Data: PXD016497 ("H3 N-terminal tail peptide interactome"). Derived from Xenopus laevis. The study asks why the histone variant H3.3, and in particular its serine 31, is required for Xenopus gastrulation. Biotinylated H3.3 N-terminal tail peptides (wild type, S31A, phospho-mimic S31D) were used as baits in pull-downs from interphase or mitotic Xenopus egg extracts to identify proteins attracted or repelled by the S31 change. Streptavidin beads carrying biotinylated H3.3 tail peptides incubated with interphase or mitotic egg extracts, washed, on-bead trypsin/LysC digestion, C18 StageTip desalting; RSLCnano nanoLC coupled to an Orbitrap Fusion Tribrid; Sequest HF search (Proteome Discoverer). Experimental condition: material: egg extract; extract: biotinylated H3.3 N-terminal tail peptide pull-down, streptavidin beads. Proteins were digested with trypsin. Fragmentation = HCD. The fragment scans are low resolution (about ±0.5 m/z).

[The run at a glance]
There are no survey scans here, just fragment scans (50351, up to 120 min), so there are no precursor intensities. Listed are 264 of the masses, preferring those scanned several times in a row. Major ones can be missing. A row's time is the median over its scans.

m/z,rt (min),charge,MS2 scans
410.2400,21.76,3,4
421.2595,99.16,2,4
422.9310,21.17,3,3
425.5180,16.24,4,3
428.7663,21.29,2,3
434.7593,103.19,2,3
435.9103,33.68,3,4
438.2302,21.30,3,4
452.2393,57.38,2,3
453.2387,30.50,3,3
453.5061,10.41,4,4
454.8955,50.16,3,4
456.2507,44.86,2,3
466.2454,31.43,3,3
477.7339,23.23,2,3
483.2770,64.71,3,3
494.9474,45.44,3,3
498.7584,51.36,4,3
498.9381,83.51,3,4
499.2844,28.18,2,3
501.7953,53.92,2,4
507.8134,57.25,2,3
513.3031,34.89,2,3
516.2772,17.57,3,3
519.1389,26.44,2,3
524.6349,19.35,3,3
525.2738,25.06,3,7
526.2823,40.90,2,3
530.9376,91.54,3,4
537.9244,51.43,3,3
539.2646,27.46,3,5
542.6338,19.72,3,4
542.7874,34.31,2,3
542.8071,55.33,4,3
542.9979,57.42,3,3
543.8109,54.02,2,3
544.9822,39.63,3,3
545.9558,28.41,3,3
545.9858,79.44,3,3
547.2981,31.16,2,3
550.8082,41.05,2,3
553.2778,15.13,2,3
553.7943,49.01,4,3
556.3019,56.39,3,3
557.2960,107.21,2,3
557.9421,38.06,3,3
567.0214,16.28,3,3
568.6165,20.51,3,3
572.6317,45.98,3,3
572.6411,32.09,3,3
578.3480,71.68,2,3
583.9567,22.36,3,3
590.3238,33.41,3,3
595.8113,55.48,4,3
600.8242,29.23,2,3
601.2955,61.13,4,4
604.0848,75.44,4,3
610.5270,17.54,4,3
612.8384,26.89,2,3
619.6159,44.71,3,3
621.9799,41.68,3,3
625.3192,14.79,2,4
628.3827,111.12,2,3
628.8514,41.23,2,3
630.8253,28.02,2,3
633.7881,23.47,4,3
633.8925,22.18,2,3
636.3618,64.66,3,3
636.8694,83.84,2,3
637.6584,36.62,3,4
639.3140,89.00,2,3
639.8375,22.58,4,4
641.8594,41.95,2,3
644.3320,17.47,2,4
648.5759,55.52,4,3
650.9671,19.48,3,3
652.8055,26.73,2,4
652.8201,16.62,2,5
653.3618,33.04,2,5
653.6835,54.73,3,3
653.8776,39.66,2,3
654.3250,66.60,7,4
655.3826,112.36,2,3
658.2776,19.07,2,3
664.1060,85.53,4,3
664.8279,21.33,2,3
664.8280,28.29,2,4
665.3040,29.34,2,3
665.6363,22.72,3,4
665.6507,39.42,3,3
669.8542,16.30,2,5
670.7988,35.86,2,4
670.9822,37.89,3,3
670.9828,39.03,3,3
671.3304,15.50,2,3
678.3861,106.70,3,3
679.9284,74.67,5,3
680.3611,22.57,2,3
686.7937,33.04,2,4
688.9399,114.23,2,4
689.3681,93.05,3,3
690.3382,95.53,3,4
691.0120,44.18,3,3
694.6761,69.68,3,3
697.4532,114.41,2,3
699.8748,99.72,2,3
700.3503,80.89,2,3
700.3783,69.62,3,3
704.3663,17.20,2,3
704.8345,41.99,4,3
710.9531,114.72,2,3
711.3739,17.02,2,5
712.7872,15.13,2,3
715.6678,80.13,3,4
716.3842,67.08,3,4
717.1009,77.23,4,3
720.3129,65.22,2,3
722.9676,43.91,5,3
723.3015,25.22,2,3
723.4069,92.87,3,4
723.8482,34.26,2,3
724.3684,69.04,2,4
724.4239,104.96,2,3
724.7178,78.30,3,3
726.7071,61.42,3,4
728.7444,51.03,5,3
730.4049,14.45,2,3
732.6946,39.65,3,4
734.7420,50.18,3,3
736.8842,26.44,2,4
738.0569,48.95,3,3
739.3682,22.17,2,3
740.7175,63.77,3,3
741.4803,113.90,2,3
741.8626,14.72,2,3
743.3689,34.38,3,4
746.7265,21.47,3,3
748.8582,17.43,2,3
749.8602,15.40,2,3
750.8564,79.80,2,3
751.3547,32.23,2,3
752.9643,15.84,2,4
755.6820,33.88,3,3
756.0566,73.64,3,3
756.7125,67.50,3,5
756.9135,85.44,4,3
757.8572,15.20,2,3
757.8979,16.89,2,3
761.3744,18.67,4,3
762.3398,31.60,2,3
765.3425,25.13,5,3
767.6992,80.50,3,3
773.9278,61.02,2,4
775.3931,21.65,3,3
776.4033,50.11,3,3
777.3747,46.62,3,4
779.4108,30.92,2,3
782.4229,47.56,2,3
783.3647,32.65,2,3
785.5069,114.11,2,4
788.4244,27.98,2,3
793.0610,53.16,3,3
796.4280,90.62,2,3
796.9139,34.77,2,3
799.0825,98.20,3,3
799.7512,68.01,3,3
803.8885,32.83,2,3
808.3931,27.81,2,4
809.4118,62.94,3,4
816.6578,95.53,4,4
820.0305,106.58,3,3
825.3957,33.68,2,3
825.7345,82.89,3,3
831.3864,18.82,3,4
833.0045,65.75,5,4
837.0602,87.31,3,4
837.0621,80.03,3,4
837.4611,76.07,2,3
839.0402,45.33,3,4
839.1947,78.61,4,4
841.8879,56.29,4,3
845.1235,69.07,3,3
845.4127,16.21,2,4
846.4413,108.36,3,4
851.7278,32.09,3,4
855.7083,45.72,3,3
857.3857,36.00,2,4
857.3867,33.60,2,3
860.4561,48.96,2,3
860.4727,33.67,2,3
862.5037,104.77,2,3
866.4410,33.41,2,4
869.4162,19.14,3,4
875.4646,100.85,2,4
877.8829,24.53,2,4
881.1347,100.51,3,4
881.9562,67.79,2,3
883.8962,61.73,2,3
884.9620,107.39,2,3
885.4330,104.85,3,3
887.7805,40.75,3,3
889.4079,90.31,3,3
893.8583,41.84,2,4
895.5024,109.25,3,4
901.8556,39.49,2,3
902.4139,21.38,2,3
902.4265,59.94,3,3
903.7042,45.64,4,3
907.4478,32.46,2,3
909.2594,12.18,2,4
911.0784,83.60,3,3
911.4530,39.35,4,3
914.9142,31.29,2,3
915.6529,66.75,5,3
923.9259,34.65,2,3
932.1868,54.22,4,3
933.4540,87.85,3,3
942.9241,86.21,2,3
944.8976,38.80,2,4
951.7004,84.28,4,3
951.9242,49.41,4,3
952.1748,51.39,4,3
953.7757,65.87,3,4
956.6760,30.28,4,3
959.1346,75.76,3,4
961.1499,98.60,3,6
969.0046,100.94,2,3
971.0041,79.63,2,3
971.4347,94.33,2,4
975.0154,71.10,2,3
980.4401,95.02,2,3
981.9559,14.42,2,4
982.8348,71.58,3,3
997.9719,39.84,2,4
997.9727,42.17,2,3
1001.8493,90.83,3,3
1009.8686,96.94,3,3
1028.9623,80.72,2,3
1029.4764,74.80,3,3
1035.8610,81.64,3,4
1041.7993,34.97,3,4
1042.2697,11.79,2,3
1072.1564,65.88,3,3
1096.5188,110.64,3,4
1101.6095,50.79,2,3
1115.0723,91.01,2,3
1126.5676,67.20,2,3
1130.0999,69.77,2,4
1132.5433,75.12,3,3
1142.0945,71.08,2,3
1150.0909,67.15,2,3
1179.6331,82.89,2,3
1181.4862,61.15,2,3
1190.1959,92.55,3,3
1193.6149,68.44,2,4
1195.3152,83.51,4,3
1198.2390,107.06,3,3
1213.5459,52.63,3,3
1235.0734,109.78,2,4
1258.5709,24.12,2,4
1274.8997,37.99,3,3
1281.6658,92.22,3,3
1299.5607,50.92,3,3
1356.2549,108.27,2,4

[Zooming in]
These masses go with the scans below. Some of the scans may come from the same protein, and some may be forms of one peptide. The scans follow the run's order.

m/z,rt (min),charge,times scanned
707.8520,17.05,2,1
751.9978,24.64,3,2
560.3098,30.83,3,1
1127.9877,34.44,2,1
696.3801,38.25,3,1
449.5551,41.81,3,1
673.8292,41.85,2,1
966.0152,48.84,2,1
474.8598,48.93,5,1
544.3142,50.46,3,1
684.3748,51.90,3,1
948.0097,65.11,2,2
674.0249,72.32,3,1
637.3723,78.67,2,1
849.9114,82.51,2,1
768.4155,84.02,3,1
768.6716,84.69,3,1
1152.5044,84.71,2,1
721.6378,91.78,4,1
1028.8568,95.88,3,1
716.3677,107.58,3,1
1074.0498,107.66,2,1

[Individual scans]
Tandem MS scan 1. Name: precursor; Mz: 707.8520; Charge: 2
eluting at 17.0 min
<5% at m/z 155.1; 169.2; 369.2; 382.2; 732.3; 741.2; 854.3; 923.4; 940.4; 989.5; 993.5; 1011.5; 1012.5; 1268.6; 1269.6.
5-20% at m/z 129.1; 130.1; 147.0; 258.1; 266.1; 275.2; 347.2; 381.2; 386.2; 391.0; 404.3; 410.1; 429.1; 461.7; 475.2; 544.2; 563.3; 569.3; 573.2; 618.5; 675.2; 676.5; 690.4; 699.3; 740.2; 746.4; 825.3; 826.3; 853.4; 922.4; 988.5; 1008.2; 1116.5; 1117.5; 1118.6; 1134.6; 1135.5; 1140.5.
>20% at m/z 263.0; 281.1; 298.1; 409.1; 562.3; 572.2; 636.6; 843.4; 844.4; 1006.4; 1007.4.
Assignments: 409.1: b3 | 843.4: y8 | 1006.4: y9 | 572.2: b4 | 281.1: b2 | 844.4: y8+i | 1007.4: y9+i | 636.6: y11^2 | 263.0: b2-18 | 562.3: y5 | 258.1: y2-17 | 410.1: b3+i | 129.1: y1-18 | 573.2: b4+i | 1117.5: y10-17 | 275.2: y2 | 147.0: y1 | 1134.6: y10 | 675.2: y6 | 544.2: a4 or y5-18 | 386.2: y3-18 | 740.2: b6 | 475.2: y4 | 826.3: y8-17 | 1140.5: b10 | 853.4: b7 | 1118.6: y10-17+i | 381.2: a3 | 391.0: b3-18 | 404.3: y3 | 922.4: b8-18 | 1116.5: y10-18 | 988.5: y9-18 | 563.3: y5+i | 746.4: y7 | 940.4: b8 | 993.5: b9-18 | 854.3: b7+i | 741.2: b6+i | 1011.5: b9 | 1268.6: b11
First choice: [+42.0106]-THQYPALSAEQK (99%)
Source protein: Fructose-bisphosphate aldolase (aldoc.L, Q9PSX0)

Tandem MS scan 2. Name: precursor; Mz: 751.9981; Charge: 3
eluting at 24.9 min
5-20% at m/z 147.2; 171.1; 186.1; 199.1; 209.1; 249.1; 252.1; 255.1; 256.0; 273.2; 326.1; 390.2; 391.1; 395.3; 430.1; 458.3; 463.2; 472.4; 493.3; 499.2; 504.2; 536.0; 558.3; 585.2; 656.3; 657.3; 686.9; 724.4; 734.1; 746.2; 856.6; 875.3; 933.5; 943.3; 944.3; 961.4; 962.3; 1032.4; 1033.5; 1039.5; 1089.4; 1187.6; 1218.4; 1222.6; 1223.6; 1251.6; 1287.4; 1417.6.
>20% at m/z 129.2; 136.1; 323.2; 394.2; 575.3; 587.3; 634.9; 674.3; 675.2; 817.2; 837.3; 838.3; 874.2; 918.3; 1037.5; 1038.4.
Assignments: 837.3: y7 | 575.3: y5 | 674.3: y6 | 136.1: imm. Y | 1037.5: y9 | 874.2: b9 | 817.2: b8 | 961.4: b10 | 943.3: b10-18 | 1032.4: b11 | 656.3: y6-18 | 504.2: y4 | 390.2: y3 | 746.2: b7 | 1033.5: b11+i | 1287.4: b14-17 | 1089.4: b12 | 430.1: b3 | 944.3: b10-18+i | 499.2: b4-18 | 1417.6: b15 | 147.2: b2^2 | 1222.6: y11
First choice: YEHSGDGAGSAGQSLYVANHAY (99%)
Source protein: Fructose-bisphosphate aldolase (aldoc.L, Q9PSX0)

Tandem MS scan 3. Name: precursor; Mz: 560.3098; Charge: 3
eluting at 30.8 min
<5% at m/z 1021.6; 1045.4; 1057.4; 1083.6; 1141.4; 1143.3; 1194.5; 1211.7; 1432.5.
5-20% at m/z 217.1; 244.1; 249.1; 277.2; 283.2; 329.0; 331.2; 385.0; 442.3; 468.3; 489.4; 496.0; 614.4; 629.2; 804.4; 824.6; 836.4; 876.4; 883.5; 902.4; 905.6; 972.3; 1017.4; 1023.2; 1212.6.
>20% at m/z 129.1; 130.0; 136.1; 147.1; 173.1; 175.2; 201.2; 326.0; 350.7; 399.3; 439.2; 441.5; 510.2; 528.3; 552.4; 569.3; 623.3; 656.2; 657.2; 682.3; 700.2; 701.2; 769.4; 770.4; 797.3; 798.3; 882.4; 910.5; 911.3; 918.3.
Assignments: 700.2: b6 | 769.4: y7 | 656.2: y6 | 797.3: b7 | 910.5: b8 | 129.1: y1-18 | 701.2: b6+i | 911.3: b8+i | 657.2: y6+i | 147.1: y1 | 173.1: a2 | 882.4: y8 | 770.4: y7+i | 798.3: b7+i | 682.3: b6-18 | 201.2: b2 or y2-17 | 350.7: b6^2 | 569.3: y5 | 399.3: b7^2 | 331.2: y3 | 883.5: y8+i | 468.3: y4 | 329.0: y6^2 | 804.4: y14^2 | 1023.2: b9 | 1211.7: b11 | 1194.5: b11-17
First choice: AELRDDPIISTHLAK (99%)
Source protein: PCI domain-containing protein (XELAEV_18046070mg, A0A974BSZ1)

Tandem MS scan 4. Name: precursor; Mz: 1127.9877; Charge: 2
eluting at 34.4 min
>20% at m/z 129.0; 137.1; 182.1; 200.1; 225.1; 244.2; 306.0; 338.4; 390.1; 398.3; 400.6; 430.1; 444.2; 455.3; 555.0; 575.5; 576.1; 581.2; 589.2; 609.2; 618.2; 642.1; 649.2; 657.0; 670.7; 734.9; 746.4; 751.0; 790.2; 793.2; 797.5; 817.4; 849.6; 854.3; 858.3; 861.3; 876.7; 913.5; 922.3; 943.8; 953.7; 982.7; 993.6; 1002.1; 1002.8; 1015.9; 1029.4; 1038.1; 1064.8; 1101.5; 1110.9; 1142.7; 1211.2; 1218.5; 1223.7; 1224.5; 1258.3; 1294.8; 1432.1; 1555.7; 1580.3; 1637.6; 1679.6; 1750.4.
Compared with scan 2, this peptide measures about 0.99 Da heavier. Shared peaks include scan 2's b3, b8 and y3.
Assignments: 817.4: b8 | 390.1: y3 | 913.5: y19^2 | 1002.1: b20^2 | 576.1: y5 | 1038.1: y9 | 1679.6: b17 | 1223.7: y11 | 609.2: b13^2 | 1294.8: y12 | 657.0: y6-18 | 430.1: b3 | 1750.4: b18 | 182.1: y1
First choice: YEHSGDGAGSAGQSLYVAN[+0.9840]HAY (85%); or YEHSGDGAGSAGQ[+0.9840]SLYVANHAY (5%)
Localization is not certain.
Source protein: Fructose-bisphosphate aldolase (aldoc.L, Q9PSX0)

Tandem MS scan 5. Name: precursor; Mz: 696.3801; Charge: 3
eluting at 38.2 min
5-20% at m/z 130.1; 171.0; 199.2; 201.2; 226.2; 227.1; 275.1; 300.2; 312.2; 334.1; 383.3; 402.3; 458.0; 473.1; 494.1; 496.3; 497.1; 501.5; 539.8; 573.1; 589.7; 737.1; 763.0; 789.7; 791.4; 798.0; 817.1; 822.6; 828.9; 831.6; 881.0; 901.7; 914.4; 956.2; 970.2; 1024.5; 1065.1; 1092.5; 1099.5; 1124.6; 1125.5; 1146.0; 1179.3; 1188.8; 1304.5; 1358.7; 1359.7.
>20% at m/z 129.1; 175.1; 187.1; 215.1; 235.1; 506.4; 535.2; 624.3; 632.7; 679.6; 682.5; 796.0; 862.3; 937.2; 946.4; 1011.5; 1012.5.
Assignments: 187.1: a2 | 1011.5: y10 | 937.2: y18^2 | 215.1: b2 | 506.4: y10^2 | 175.1: y1 | 1012.5: y10+i | 1359.7: y13+i | 1358.7: y13 | 914.4: y9 | 901.7: y17^2 | 1124.6: y11
First choice: TLASENIPHLPPGGELASKR (90%)
Source protein: a variant or close relative of Protein phosphatase 1A (XELAEV_18039805mg, A0A974C8C7)

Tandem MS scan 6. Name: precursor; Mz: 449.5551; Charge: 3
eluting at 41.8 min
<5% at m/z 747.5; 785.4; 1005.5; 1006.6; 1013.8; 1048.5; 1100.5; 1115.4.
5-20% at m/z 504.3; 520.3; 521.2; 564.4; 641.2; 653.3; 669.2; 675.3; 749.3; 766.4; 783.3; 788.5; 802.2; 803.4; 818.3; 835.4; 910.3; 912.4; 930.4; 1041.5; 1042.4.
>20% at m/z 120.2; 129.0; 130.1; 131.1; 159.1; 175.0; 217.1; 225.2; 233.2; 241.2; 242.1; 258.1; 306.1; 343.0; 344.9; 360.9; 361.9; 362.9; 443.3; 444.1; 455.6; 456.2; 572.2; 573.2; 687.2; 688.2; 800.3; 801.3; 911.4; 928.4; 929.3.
Assignments: 687.2: y5 | 800.3: y6 | 572.2: y4 | 159.1: b2 | 131.1: a2 | 120.2: imm. F | 306.1: y2 or b3 | 175.0: y1 | 928.4: y7 | 443.3: y3 | 688.2: y5+i | 573.2: y4+i | 455.6: y7-18^2 | 911.4: y7-17 | 521.2: y8^2 or b9^2 | 912.4: y7-17+i | 783.3: y6-17 | 910.3: y7-18
First choice: TGFLQIDEHMR (99%)
Source protein: Protein phosphatase 1A (XELAEV_18039805mg, A0A974C8C7)

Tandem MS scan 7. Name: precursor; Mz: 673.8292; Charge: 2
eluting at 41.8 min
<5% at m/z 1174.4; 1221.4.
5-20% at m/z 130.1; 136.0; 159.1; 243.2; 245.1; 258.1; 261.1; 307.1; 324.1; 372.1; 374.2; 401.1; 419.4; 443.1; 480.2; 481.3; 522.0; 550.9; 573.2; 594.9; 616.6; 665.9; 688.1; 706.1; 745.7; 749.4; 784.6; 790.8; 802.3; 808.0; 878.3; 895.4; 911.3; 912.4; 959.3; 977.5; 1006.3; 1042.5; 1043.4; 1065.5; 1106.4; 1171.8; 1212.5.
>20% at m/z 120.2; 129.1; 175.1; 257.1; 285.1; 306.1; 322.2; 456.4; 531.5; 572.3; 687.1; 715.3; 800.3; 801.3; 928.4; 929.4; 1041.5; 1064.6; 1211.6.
The same neutral mass as scan 6, at another charge and at about the same time. Recurring here: that scan's b2, y1, y3, y4, y5, y6 and y7.
Assignments: 306.1: y2 or b3 | 928.4: y7 | 800.3: y6 | 120.2: imm. F | 687.1: y5 | 1041.5: y8 | 929.4: y7+i | 572.3: y4 | 801.3: y6+i | 175.1: y1 | 688.1: y5+i | 443.1: y3 | 594.9: y9^2 | 159.1: b2 | 1042.5: y8+i | 573.2: y4+i | 401.1: b4-18
First choice: TGFLQIDEHMR (99%)
Source protein: Protein phosphatase 1A (XELAEV_18039805mg, A0A974C8C7)

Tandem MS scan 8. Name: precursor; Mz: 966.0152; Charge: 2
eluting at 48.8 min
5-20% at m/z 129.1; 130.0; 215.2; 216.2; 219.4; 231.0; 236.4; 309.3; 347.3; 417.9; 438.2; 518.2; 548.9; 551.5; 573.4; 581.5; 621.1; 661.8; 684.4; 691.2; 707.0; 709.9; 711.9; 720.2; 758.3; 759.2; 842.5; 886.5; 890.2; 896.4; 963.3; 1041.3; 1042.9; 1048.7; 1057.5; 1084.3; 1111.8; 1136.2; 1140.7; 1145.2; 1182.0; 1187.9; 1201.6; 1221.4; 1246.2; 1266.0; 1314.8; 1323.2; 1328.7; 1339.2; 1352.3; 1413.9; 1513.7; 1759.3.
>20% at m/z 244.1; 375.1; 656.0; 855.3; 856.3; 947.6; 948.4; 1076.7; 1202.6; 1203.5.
Relative to scan 5, the neutral mass is about 156.10 Da lighter. Recurring here: scan 5's b2. Shifted by that mass: that scan's y9 to 758.3 (y8 here), y10 to 855.3 (y9 here), y13 to 1202.6 (y12 here).
Assignments: 855.3: y9 | 1202.6: y12 | 1076.7: b10 | 1203.5: y12+i | 856.3: y9+i | 963.3: b9 | 758.3: y8 | 215.2: b2 | 129.1: y1-18 | 1513.7: b15
First choice: TLASENIPHLPPGGELASK (90%)
Source protein: a variant or close relative of Protein phosphatase 1A (XELAEV_18039805mg, A0A974C8C7)

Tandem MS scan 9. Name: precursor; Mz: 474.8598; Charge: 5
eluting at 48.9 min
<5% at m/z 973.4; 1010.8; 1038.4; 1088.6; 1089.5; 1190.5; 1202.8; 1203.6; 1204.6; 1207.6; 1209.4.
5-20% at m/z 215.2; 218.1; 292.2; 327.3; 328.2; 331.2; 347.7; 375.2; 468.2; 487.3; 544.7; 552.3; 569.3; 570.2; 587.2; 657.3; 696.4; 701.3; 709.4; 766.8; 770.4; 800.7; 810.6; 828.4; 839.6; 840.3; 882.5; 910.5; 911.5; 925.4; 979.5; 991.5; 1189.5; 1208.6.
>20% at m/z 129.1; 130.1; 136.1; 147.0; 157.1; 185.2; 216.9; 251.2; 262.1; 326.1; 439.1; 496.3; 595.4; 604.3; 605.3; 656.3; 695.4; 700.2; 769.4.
Against scan 3, the neutral mass is about 691.36 Da heavier. Shared peaks include scan 3's y1, y3, y4, y5, y6, y7 and y8.
Assignments: 129.1: y1-18 | 157.1: a2 | 656.3: y6 | 769.4: y7 | 136.1: imm. Y | 185.2: b2 | 147.0: y1 | 468.2: y4 | 657.3: y6+i | 770.4: y7+i | 569.3: y5 | 552.3: y5-17 | 331.2: y3 | 979.5: y9 | 882.5: y8
First choice: ALTDYKAELRDDPIISTHLAK (99%)
Source protein: PCI domain-containing protein (XELAEV_18046070mg, A0A974BSZ1)

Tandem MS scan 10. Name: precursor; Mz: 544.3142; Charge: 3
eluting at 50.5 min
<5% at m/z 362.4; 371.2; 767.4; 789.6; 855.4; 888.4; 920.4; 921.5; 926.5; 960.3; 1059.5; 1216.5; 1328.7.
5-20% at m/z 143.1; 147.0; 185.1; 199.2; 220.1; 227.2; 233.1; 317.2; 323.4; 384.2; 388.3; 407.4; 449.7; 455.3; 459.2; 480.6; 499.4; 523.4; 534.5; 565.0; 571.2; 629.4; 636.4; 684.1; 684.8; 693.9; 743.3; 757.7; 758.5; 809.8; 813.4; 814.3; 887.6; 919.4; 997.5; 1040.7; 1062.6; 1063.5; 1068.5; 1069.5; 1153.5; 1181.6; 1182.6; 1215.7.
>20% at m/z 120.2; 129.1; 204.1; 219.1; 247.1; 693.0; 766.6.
Assignments: 693.0: y14^2 | 219.1: a2 | 766.6: y15^2 | 204.1: y2 | 247.1: b2 | 129.1: y1-18 | 120.2: imm. F | 636.4: y13^2 | 317.2: y3 | 147.0: y1 | 459.2: y5 | 684.1: y14-18^2 | 388.3: y4 | 629.4: y7 | 814.3: y9 | 743.3: y8 | 997.5: y11-17 | 371.2: y4-17 | 1059.5: b10 | 926.5: y10-17
First choice: VFLTRAEANGLAALGK (99%)
Source protein: Fructose-bisphosphate aldolase (aldoc.L, Q9PSX0)

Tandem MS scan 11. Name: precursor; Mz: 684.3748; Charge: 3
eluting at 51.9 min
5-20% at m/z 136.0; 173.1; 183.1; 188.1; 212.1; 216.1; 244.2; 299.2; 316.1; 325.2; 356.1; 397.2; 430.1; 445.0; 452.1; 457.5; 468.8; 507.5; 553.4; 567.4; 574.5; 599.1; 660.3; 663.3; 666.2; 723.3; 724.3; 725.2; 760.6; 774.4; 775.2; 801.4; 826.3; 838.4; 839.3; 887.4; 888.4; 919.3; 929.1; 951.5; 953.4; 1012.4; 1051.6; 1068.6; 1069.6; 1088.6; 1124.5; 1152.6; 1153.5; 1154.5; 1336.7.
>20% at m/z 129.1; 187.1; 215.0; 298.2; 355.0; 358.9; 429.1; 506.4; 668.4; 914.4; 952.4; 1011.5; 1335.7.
Assignments: 187.1: a2 | 506.4: y10^2 | 1011.5: y10 | 215.0: b2 | 914.4: y9 | 668.4: y13^2 | 1335.7: y13 | 1012.4: y10+i | 1336.7: y13+i | 760.6: y7 | 725.2: y14^2 | 574.5: y5 | 919.3: y18^2 | 1124.5: y11
First choice: TLASETIPNLPPGGELASKR (90%)
Source protein: Protein phosphatase 1A (XELAEV_18039805mg, A0A974C8C7)

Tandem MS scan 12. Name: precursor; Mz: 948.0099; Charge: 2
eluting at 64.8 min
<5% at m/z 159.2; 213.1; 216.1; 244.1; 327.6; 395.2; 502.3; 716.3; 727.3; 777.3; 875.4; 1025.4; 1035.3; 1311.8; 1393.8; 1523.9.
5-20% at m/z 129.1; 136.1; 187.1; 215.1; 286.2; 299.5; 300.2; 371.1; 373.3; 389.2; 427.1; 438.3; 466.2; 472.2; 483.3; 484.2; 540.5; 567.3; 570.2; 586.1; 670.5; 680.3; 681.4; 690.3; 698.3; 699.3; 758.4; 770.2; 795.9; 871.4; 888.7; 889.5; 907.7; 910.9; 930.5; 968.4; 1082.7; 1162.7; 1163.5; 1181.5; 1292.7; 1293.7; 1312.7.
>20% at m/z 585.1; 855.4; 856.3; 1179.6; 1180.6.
Relative to scan 11, the neutral mass is about 156.10 Da lighter. The peaks in common include that scan's b2. Shifted by that mass: scan 11's y9 to 758.4 (y8 here), y10 to 855.4 (y9 here), y11 to 968.4 (y10 here), y13 to 1179.6 (y12 here).
Assignments: 1179.6: y12 | 855.4: y9 | 1180.6: y12+i | 856.3: y9+i | 585.1: b6-18 | 129.1: y1-18 | 187.1: a2 | 215.1: b2 | 1292.7: y13 | 698.3: b7-18 | 286.2: b3 | 1162.7: y12-17 | 373.3: b4 | 484.2: b5-18 | 1082.7: y11 | 586.1: b6-18+i | 1293.7: y13+i | 758.4: y8 | 968.4: y10 | 1393.8: y14 | 716.3: b7 | 502.3: b5
First choice: TLASETIPNLPPGGELASK (99%)
Source protein: Protein phosphatase 1A (XELAEV_18039805mg, A0A974C8C7)

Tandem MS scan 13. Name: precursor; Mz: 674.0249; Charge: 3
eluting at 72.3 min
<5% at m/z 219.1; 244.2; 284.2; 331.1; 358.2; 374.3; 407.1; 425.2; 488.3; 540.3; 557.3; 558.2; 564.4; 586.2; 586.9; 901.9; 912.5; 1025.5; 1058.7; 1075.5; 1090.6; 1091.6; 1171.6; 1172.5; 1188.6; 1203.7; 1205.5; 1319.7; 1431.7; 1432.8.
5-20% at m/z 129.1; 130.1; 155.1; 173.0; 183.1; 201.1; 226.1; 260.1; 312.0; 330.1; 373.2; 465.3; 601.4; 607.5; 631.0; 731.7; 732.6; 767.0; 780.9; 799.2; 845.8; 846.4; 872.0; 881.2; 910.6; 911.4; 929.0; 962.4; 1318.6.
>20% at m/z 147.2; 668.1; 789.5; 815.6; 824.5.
Assignments: 815.6: b14-18^2 | 824.5: b14^2 | 147.2: y1 | 789.5: y13^2 | 129.1: y1-18 | 910.6: y15^2 | 631.0: y16^3 | 872.0: b15-18^2 | 465.3: y8^2 | 173.0: a2 | 201.1: b2 | 373.2: y3 | 846.4: y14^2 | 183.1: b2-18 | 881.2: b15^2 | 260.1: y2 | 330.1: b3 | 767.0: b13^2 | 962.4: b8 | 312.0: b3-18 | 1091.6: b9 | 1171.6: y10 | 488.3: y4 | 1058.7: y9 | 374.3: y3+i | 1172.5: y10+i
First choice: EAELDKYLEGRVEDIIK (99%)
Source protein: Protein phosphatase 1A (XELAEV_18039805mg, A0A974C8C7)

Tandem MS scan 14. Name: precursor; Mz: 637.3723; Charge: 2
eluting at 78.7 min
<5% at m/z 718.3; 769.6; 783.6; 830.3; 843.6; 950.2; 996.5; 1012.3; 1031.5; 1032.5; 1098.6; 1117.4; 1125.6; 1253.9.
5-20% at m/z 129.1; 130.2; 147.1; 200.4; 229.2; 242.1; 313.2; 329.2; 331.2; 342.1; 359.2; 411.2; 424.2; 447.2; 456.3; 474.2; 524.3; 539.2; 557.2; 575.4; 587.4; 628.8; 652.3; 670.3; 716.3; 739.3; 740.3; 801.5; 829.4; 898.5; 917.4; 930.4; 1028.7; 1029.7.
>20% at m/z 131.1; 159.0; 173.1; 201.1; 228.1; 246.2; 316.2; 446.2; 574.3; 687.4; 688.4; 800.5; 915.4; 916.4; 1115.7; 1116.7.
Assignments: 915.4: y8 or b9 | 246.2: y2 | 131.1: a2 | 159.0: b2 | 687.4: y6 | 228.1: b3-18 or y2-18 | 800.5: y7 | 574.3: y5 | 1115.7: y10 | 688.4: y6+i | 446.2: y4 | 1116.7: y10+i | 1028.7: y9 or b10 | 801.5: y7+i | 342.1: y3-17 or b4-17 | 147.1: y1 | 456.3: b5-18 | 129.1: y1-18 | 359.2: b4 or y3 | 474.2: b5 | 331.2: a4 | 587.4: b6 | 575.4: y5+i | 783.6: y7-17 | 1098.6: y10-17
First choice: SASIDILQSIVK (99%)
Source protein: PCI domain-containing protein (XELAEV_18046070mg, A0A974BSZ1)

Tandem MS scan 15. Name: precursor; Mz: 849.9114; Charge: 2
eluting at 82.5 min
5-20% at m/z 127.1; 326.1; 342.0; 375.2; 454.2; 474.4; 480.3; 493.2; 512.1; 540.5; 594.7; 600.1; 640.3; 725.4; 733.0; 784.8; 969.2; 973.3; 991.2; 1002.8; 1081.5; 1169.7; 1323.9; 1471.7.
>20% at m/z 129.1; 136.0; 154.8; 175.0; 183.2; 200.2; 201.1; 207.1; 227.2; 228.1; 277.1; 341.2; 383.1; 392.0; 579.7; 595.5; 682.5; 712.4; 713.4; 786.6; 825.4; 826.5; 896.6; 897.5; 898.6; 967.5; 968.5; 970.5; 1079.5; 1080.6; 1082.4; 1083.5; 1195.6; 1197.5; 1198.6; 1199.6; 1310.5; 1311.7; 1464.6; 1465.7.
Assignments: 1197.5: y11 | 712.4: y6 | 1082.4: y10 | 967.5: y9 | 1198.6: y11+i | 896.6: y8 | 825.4: y7 | 1310.5: y12 | 713.4: y6+i | 207.1: a2 | 175.0: y1 | 1465.7: y14+i | 1083.5: y10+i | 968.5: y9+i | 1464.6: y14 | 1311.7: y12+i | 733.0: y14^2 | 474.4: a5 | 480.3: y4
First choice: YAGPIDDAAITMAFSR (99%)
Source protein: DNA topoisomerase 2 (top2a.L, Q6INT0)

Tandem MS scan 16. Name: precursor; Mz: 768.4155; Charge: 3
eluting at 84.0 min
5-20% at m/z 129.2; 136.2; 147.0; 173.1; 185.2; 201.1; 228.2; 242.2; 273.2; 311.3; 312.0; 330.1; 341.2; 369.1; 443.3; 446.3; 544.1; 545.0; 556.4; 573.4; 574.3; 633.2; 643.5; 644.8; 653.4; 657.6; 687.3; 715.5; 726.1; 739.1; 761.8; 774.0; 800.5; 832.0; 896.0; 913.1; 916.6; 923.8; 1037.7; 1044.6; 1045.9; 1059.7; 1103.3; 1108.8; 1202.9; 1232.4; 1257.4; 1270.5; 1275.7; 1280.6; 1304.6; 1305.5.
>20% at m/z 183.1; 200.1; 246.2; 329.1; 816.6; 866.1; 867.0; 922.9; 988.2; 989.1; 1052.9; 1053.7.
Relative to scan 14, this peptide measures about 1029.49 Da heavier. Shared peaks include scan 14's y1, y2, y4, y5, y6 and y7.
Assignments: 1052.9: y19^2 | 922.9: y17^2 | 988.2: y18^2 | 866.1: y16^2 | 200.1: b2 | 816.6: y15^2 | 329.1: b3 | 183.1: b2-17 | 246.2: y2 | 129.2: y1-18 | 800.5: y7 | 446.3: y4 | 687.3: y6 | 574.3: y5 | 312.0: b3-17 | 715.5: y13^2 | 341.2: y3-18 | 147.0: y1 | 228.2: y2-18 | 545.0: y15^3 | 1275.7: b12 | 556.4: y5-18
First choice: AQEMLVSDRSASIDILQSIVK (99%)
Source protein: PCI domain-containing protein (XELAEV_18046070mg, A0A974BSZ1)

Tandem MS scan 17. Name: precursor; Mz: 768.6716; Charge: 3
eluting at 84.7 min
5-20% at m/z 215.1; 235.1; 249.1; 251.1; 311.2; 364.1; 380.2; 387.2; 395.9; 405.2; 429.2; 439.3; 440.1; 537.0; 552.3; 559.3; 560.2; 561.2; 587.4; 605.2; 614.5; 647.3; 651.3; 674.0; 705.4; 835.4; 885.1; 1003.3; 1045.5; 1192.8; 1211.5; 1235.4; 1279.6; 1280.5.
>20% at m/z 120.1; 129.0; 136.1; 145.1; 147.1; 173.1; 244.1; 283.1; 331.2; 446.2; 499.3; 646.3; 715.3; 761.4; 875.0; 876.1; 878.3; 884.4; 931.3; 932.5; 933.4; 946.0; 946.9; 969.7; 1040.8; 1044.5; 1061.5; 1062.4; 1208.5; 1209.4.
Assignments: 932.5: y9 | 136.1: imm. Y | 933.4: y9+i | 1061.5: y10 | 120.1: imm. F | 145.1: a2 | 129.0: y1-18 | 1062.4: y10+i | 173.1: b2 | 244.1: y2 | 646.3: y6 | 147.1: y1 | 1208.5: y11 | 331.2: y3 | 878.3: b7-18 | 1044.5: y10-17 | 715.3: b6-18 or b12^2 | 446.2: y4 | 761.4: y7 | 559.3: y5 | 1045.5: y10-17+i | 405.2: b4-18 | 429.2: y4-17 | 1279.6: y12
First choice: TAYSYFYEAFEGNDSIDSPK (99%)
Source protein: PCI domain-containing protein (XELAEV_18046070mg, A0A974BSZ1)

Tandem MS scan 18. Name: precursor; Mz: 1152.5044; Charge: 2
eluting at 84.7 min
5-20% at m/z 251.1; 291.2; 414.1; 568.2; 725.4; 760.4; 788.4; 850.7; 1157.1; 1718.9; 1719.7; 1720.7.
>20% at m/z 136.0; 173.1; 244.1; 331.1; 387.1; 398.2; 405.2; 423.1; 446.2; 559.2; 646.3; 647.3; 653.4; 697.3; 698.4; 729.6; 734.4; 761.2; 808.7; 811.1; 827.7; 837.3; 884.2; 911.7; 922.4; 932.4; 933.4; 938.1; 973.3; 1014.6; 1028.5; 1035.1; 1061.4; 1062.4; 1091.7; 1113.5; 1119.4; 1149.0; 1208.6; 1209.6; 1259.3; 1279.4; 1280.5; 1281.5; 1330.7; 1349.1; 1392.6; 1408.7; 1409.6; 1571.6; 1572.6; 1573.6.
Same neutral mass as scan 17, at another charge and at about the same time. The peaks in common include scan 17's y4, y5, y6, y7, y9, y10, y11 and y12.
Assignments: 932.4: y9 | 1279.4: y12 | 136.0: imm. Y | 1208.6: y11 | 1408.7: y13 | 933.4: y9+i | 1061.4: y10 | 405.2: b4-18 | 1571.6: y14 | 646.3: y6 | 244.1: y2 | 1209.6: y11+i | 1409.6: y13+i | 1062.4: y10+i | 446.2: y4 | 331.1: y3 | 423.1: b4 | 173.1: b2 | 559.2: y5 | 761.2: y7 | 568.2: b5-18 | 1718.9: y15 | 1719.7: y15+i
First choice: TAYSYFYEAFEGNDSIDSPK (99%)
Source protein: PCI domain-containing protein (XELAEV_18046070mg, A0A974BSZ1)

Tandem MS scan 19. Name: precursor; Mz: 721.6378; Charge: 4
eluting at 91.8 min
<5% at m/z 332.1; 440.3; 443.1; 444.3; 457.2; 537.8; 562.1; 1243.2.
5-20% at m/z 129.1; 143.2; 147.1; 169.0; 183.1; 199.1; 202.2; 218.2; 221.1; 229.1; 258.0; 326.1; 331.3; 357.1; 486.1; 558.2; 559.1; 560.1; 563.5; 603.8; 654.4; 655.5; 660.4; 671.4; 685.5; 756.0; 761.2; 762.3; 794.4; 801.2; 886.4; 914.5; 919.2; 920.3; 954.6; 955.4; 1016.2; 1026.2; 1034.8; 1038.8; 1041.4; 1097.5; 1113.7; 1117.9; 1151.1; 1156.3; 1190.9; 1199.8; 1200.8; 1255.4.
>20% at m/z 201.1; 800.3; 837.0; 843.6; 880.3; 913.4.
Assignments: 201.1: a2 | 800.3: y8 or y22^3 | 913.4: y9 | 886.4: b15^2 | 671.4: y7 | 229.1: b2 | 558.2: y6 | 1199.8: y22^2 | 129.1: y1-18 | 654.4: y7-17 | 331.3: y3 | 147.1: y1 | 218.2: y2 | 1113.7: y11 | 357.1: b3 | 1156.3: y21^2 | 486.1: b4 | 444.3: y4
First choice: DIQESDEEALRVKEQSILELGGLLAK (99%)
Source protein: PCI domain-containing protein (XELAEV_18046070mg, A0A974BSZ1)

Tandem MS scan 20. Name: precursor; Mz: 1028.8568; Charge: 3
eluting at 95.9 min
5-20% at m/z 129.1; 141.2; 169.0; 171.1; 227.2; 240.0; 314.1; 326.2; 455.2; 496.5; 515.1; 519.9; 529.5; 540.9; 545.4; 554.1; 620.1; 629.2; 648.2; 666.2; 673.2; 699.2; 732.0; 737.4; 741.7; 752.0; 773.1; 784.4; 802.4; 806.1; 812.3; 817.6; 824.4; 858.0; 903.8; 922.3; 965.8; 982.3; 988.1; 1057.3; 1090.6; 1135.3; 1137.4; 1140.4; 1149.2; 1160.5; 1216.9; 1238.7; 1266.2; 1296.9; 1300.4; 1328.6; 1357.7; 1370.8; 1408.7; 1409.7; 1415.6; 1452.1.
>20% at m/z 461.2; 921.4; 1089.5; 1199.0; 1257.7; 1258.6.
Assignments: 1257.7: y13 | 1258.6: y13+i | 1089.5: y11 | 921.4: y9 | 461.2: y9^2 | 1415.6: y15 | 666.2: y6 | 1090.6: y11+i | 629.2: y13^2 | 545.4: y11^2 | 922.3: y9+i | 824.4: y8 | 982.3: b9 | 1160.5: y12 | 648.2: y6-18 or b12^2 | 699.2: y15-18^2 | 737.4: y7 | 171.1: b2 | 240.0: a3 | 326.2: y3-17 | 1328.6: y14
First choice: AVPDIEIDEDTPIM[+15.9949]ISAPAPAPSAPEPAPR picked at isotope +1 (90%)
Source protein: DNA topoisomerase 2 (top2a.L, Q6INT0)

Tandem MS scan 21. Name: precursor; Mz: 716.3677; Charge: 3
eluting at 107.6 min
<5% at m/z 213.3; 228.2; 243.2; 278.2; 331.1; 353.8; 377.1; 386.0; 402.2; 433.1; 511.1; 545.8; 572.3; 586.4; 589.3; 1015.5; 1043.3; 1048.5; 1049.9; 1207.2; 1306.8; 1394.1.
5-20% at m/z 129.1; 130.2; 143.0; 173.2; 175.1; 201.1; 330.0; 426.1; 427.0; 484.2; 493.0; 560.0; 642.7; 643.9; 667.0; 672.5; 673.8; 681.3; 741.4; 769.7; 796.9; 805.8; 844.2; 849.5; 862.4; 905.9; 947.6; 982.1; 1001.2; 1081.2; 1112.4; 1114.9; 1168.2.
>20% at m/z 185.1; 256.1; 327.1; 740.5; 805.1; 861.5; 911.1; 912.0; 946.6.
Assignments: 861.5: y14^2 | 911.1: y15^2 | 256.1: b3 | 805.1: y13^2 | 946.6: y16^2 | 327.1: b4 | 740.5: y12^2 | 185.1: b2 | 175.1: y1 | 849.5: y7 | 982.1: y17^2 | 426.1: b5 | 667.0: y11^2 | 228.2: a3 | 589.3: y5 | 572.3: y5-17 | 377.1: y3 | 1048.5: y9
First choice: [+42.0106]-AAAAVIEFQRAQEMLVSDR (99%)
Source protein: PCI domain-containing protein (XELAEV_18046070mg, A0A974BSZ1)

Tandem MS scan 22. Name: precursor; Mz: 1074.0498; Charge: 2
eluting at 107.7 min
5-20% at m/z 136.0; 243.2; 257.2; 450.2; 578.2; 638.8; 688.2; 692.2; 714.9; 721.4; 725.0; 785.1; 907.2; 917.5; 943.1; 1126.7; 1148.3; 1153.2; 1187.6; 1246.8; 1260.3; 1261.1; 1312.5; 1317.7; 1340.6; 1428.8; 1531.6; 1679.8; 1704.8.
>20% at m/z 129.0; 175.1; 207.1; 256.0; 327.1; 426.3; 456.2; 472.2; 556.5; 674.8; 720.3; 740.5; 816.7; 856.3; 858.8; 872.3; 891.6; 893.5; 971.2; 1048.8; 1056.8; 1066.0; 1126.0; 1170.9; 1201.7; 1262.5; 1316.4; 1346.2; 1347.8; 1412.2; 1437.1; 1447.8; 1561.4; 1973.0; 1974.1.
Same neutral mass as scan 21, at another charge and at about the same time. The peaks in common include that scan's b3, b4, b5, y1, y9 and y12^2.
Assignments: 175.1: y1 | 256.0: b3 | 327.1: b4 | 1048.8: y9 | 426.3: b5 | 1974.1: b18+i | 740.5: y12^2 | 1973.0: b18 | 720.3: y6 | 1187.6: y10-17 | 1704.8: y14-17
First choice: [+42.0106]-AAAAVIEFQRAQEMLVSDR (99%)
Source protein: PCI domain-containing protein (XELAEV_18046070mg, A0A974BSZ1)

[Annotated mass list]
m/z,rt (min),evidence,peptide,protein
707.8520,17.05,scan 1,[+42.0106]-THQYPALSAEQK,aldoc.L
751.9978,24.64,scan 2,YEHSGDGAGSAGQSLYVANHAY,aldoc.L
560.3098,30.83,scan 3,AELRDDPIISTHLAK,PCI domain-containing protein (A0A974BSZ1)
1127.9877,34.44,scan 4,YEHSGDGAGSAGQSLYVAN[+0.9840]HAY (site uncertain),aldoc.L
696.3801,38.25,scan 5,TLASENIPHLPPGGELASKR,a variant or close relative of Protein phosphatase 1A (A0A974C8C7)
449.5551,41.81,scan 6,TGFLQIDEHMR,Protein phosphatase 1A (A0A974C8C7)
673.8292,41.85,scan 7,TGFLQIDEHMR,Protein phosphatase 1A (A0A974C8C7)
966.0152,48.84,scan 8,TLASENIPHLPPGGELASK,a variant or close relative of Protein phosphatase 1A (A0A974C8C7)
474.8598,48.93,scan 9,ALTDYKAELRDDPIISTHLAK,PCI domain-containing protein (A0A974BSZ1)
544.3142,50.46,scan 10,VFLTRAEANGLAALGK,aldoc.L
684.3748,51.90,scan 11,TLASETIPNLPPGGELASKR,Protein phosphatase 1A (A0A974C8C7)
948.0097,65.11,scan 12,TLASETIPNLPPGGELASK,Protein phosphatase 1A (A0A974C8C7)
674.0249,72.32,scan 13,EAELDKYLEGRVEDIIK,Protein phosphatase 1A (A0A974C8C7)
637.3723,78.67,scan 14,SASIDILQSIVK,PCI domain-containing protein (A0A974BSZ1)
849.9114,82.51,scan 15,YAGPIDDAAITMAFSR,top2a.L
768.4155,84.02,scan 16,AQEMLVSDRSASIDILQSIVK,PCI domain-containing protein (A0A974BSZ1)
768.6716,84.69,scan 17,TAYSYFYEAFEGNDSIDSPK,PCI domain-containing protein (A0A974BSZ1)
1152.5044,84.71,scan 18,TAYSYFYEAFEGNDSIDSPK,PCI domain-containing protein (A0A974BSZ1)
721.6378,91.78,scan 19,DIQESDEEALRVKEQSILELGGLLAK,PCI domain-containing protein (A0A974BSZ1)
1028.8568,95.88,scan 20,AVPDIEIDEDTPIM[+15.9949]ISAPAPAPSAPEPAPR picked at isotope +1,top2a.L
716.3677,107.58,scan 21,[+42.0106]-AAAAVIEFQRAQEMLVSDR,PCI domain-containing protein (A0A974BSZ1)
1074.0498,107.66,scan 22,[+42.0106]-AAAAVIEFQRAQEMLVSDR,PCI domain-containing protein (A0A974BSZ1)

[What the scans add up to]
- Scans 1, 2, 4 and 10: 3 peptides of Fructose-bisphosphate aldolase (aldoc.L, Q9PSX0). These scans cover residues 2-13 and 327-364 of its 364 residues.
- Scans 3, 9, 14, 16, 17, 18, 19, 21 and 22: 7 peptides of PCI domain-containing protein (XELAEV_18046070mg, A0A974BSZ1). These scans cover residues 2-32, 34-59, 227-246 and 305-325 of its 422 residues.
- Scans 5, 6, 7, 8, 11, 12 and 13: 6 peptides of Protein phosphatase 1A (XELAEV_18039805mg, A0A974C8C7) or of its close relatives.
- Scans 15 and 20: 2 peptides of DNA topoisomerase 2 (top2a.L, Q6INT0). These scans cover residues 638-653 and 1408-1437 of its 1579 residues.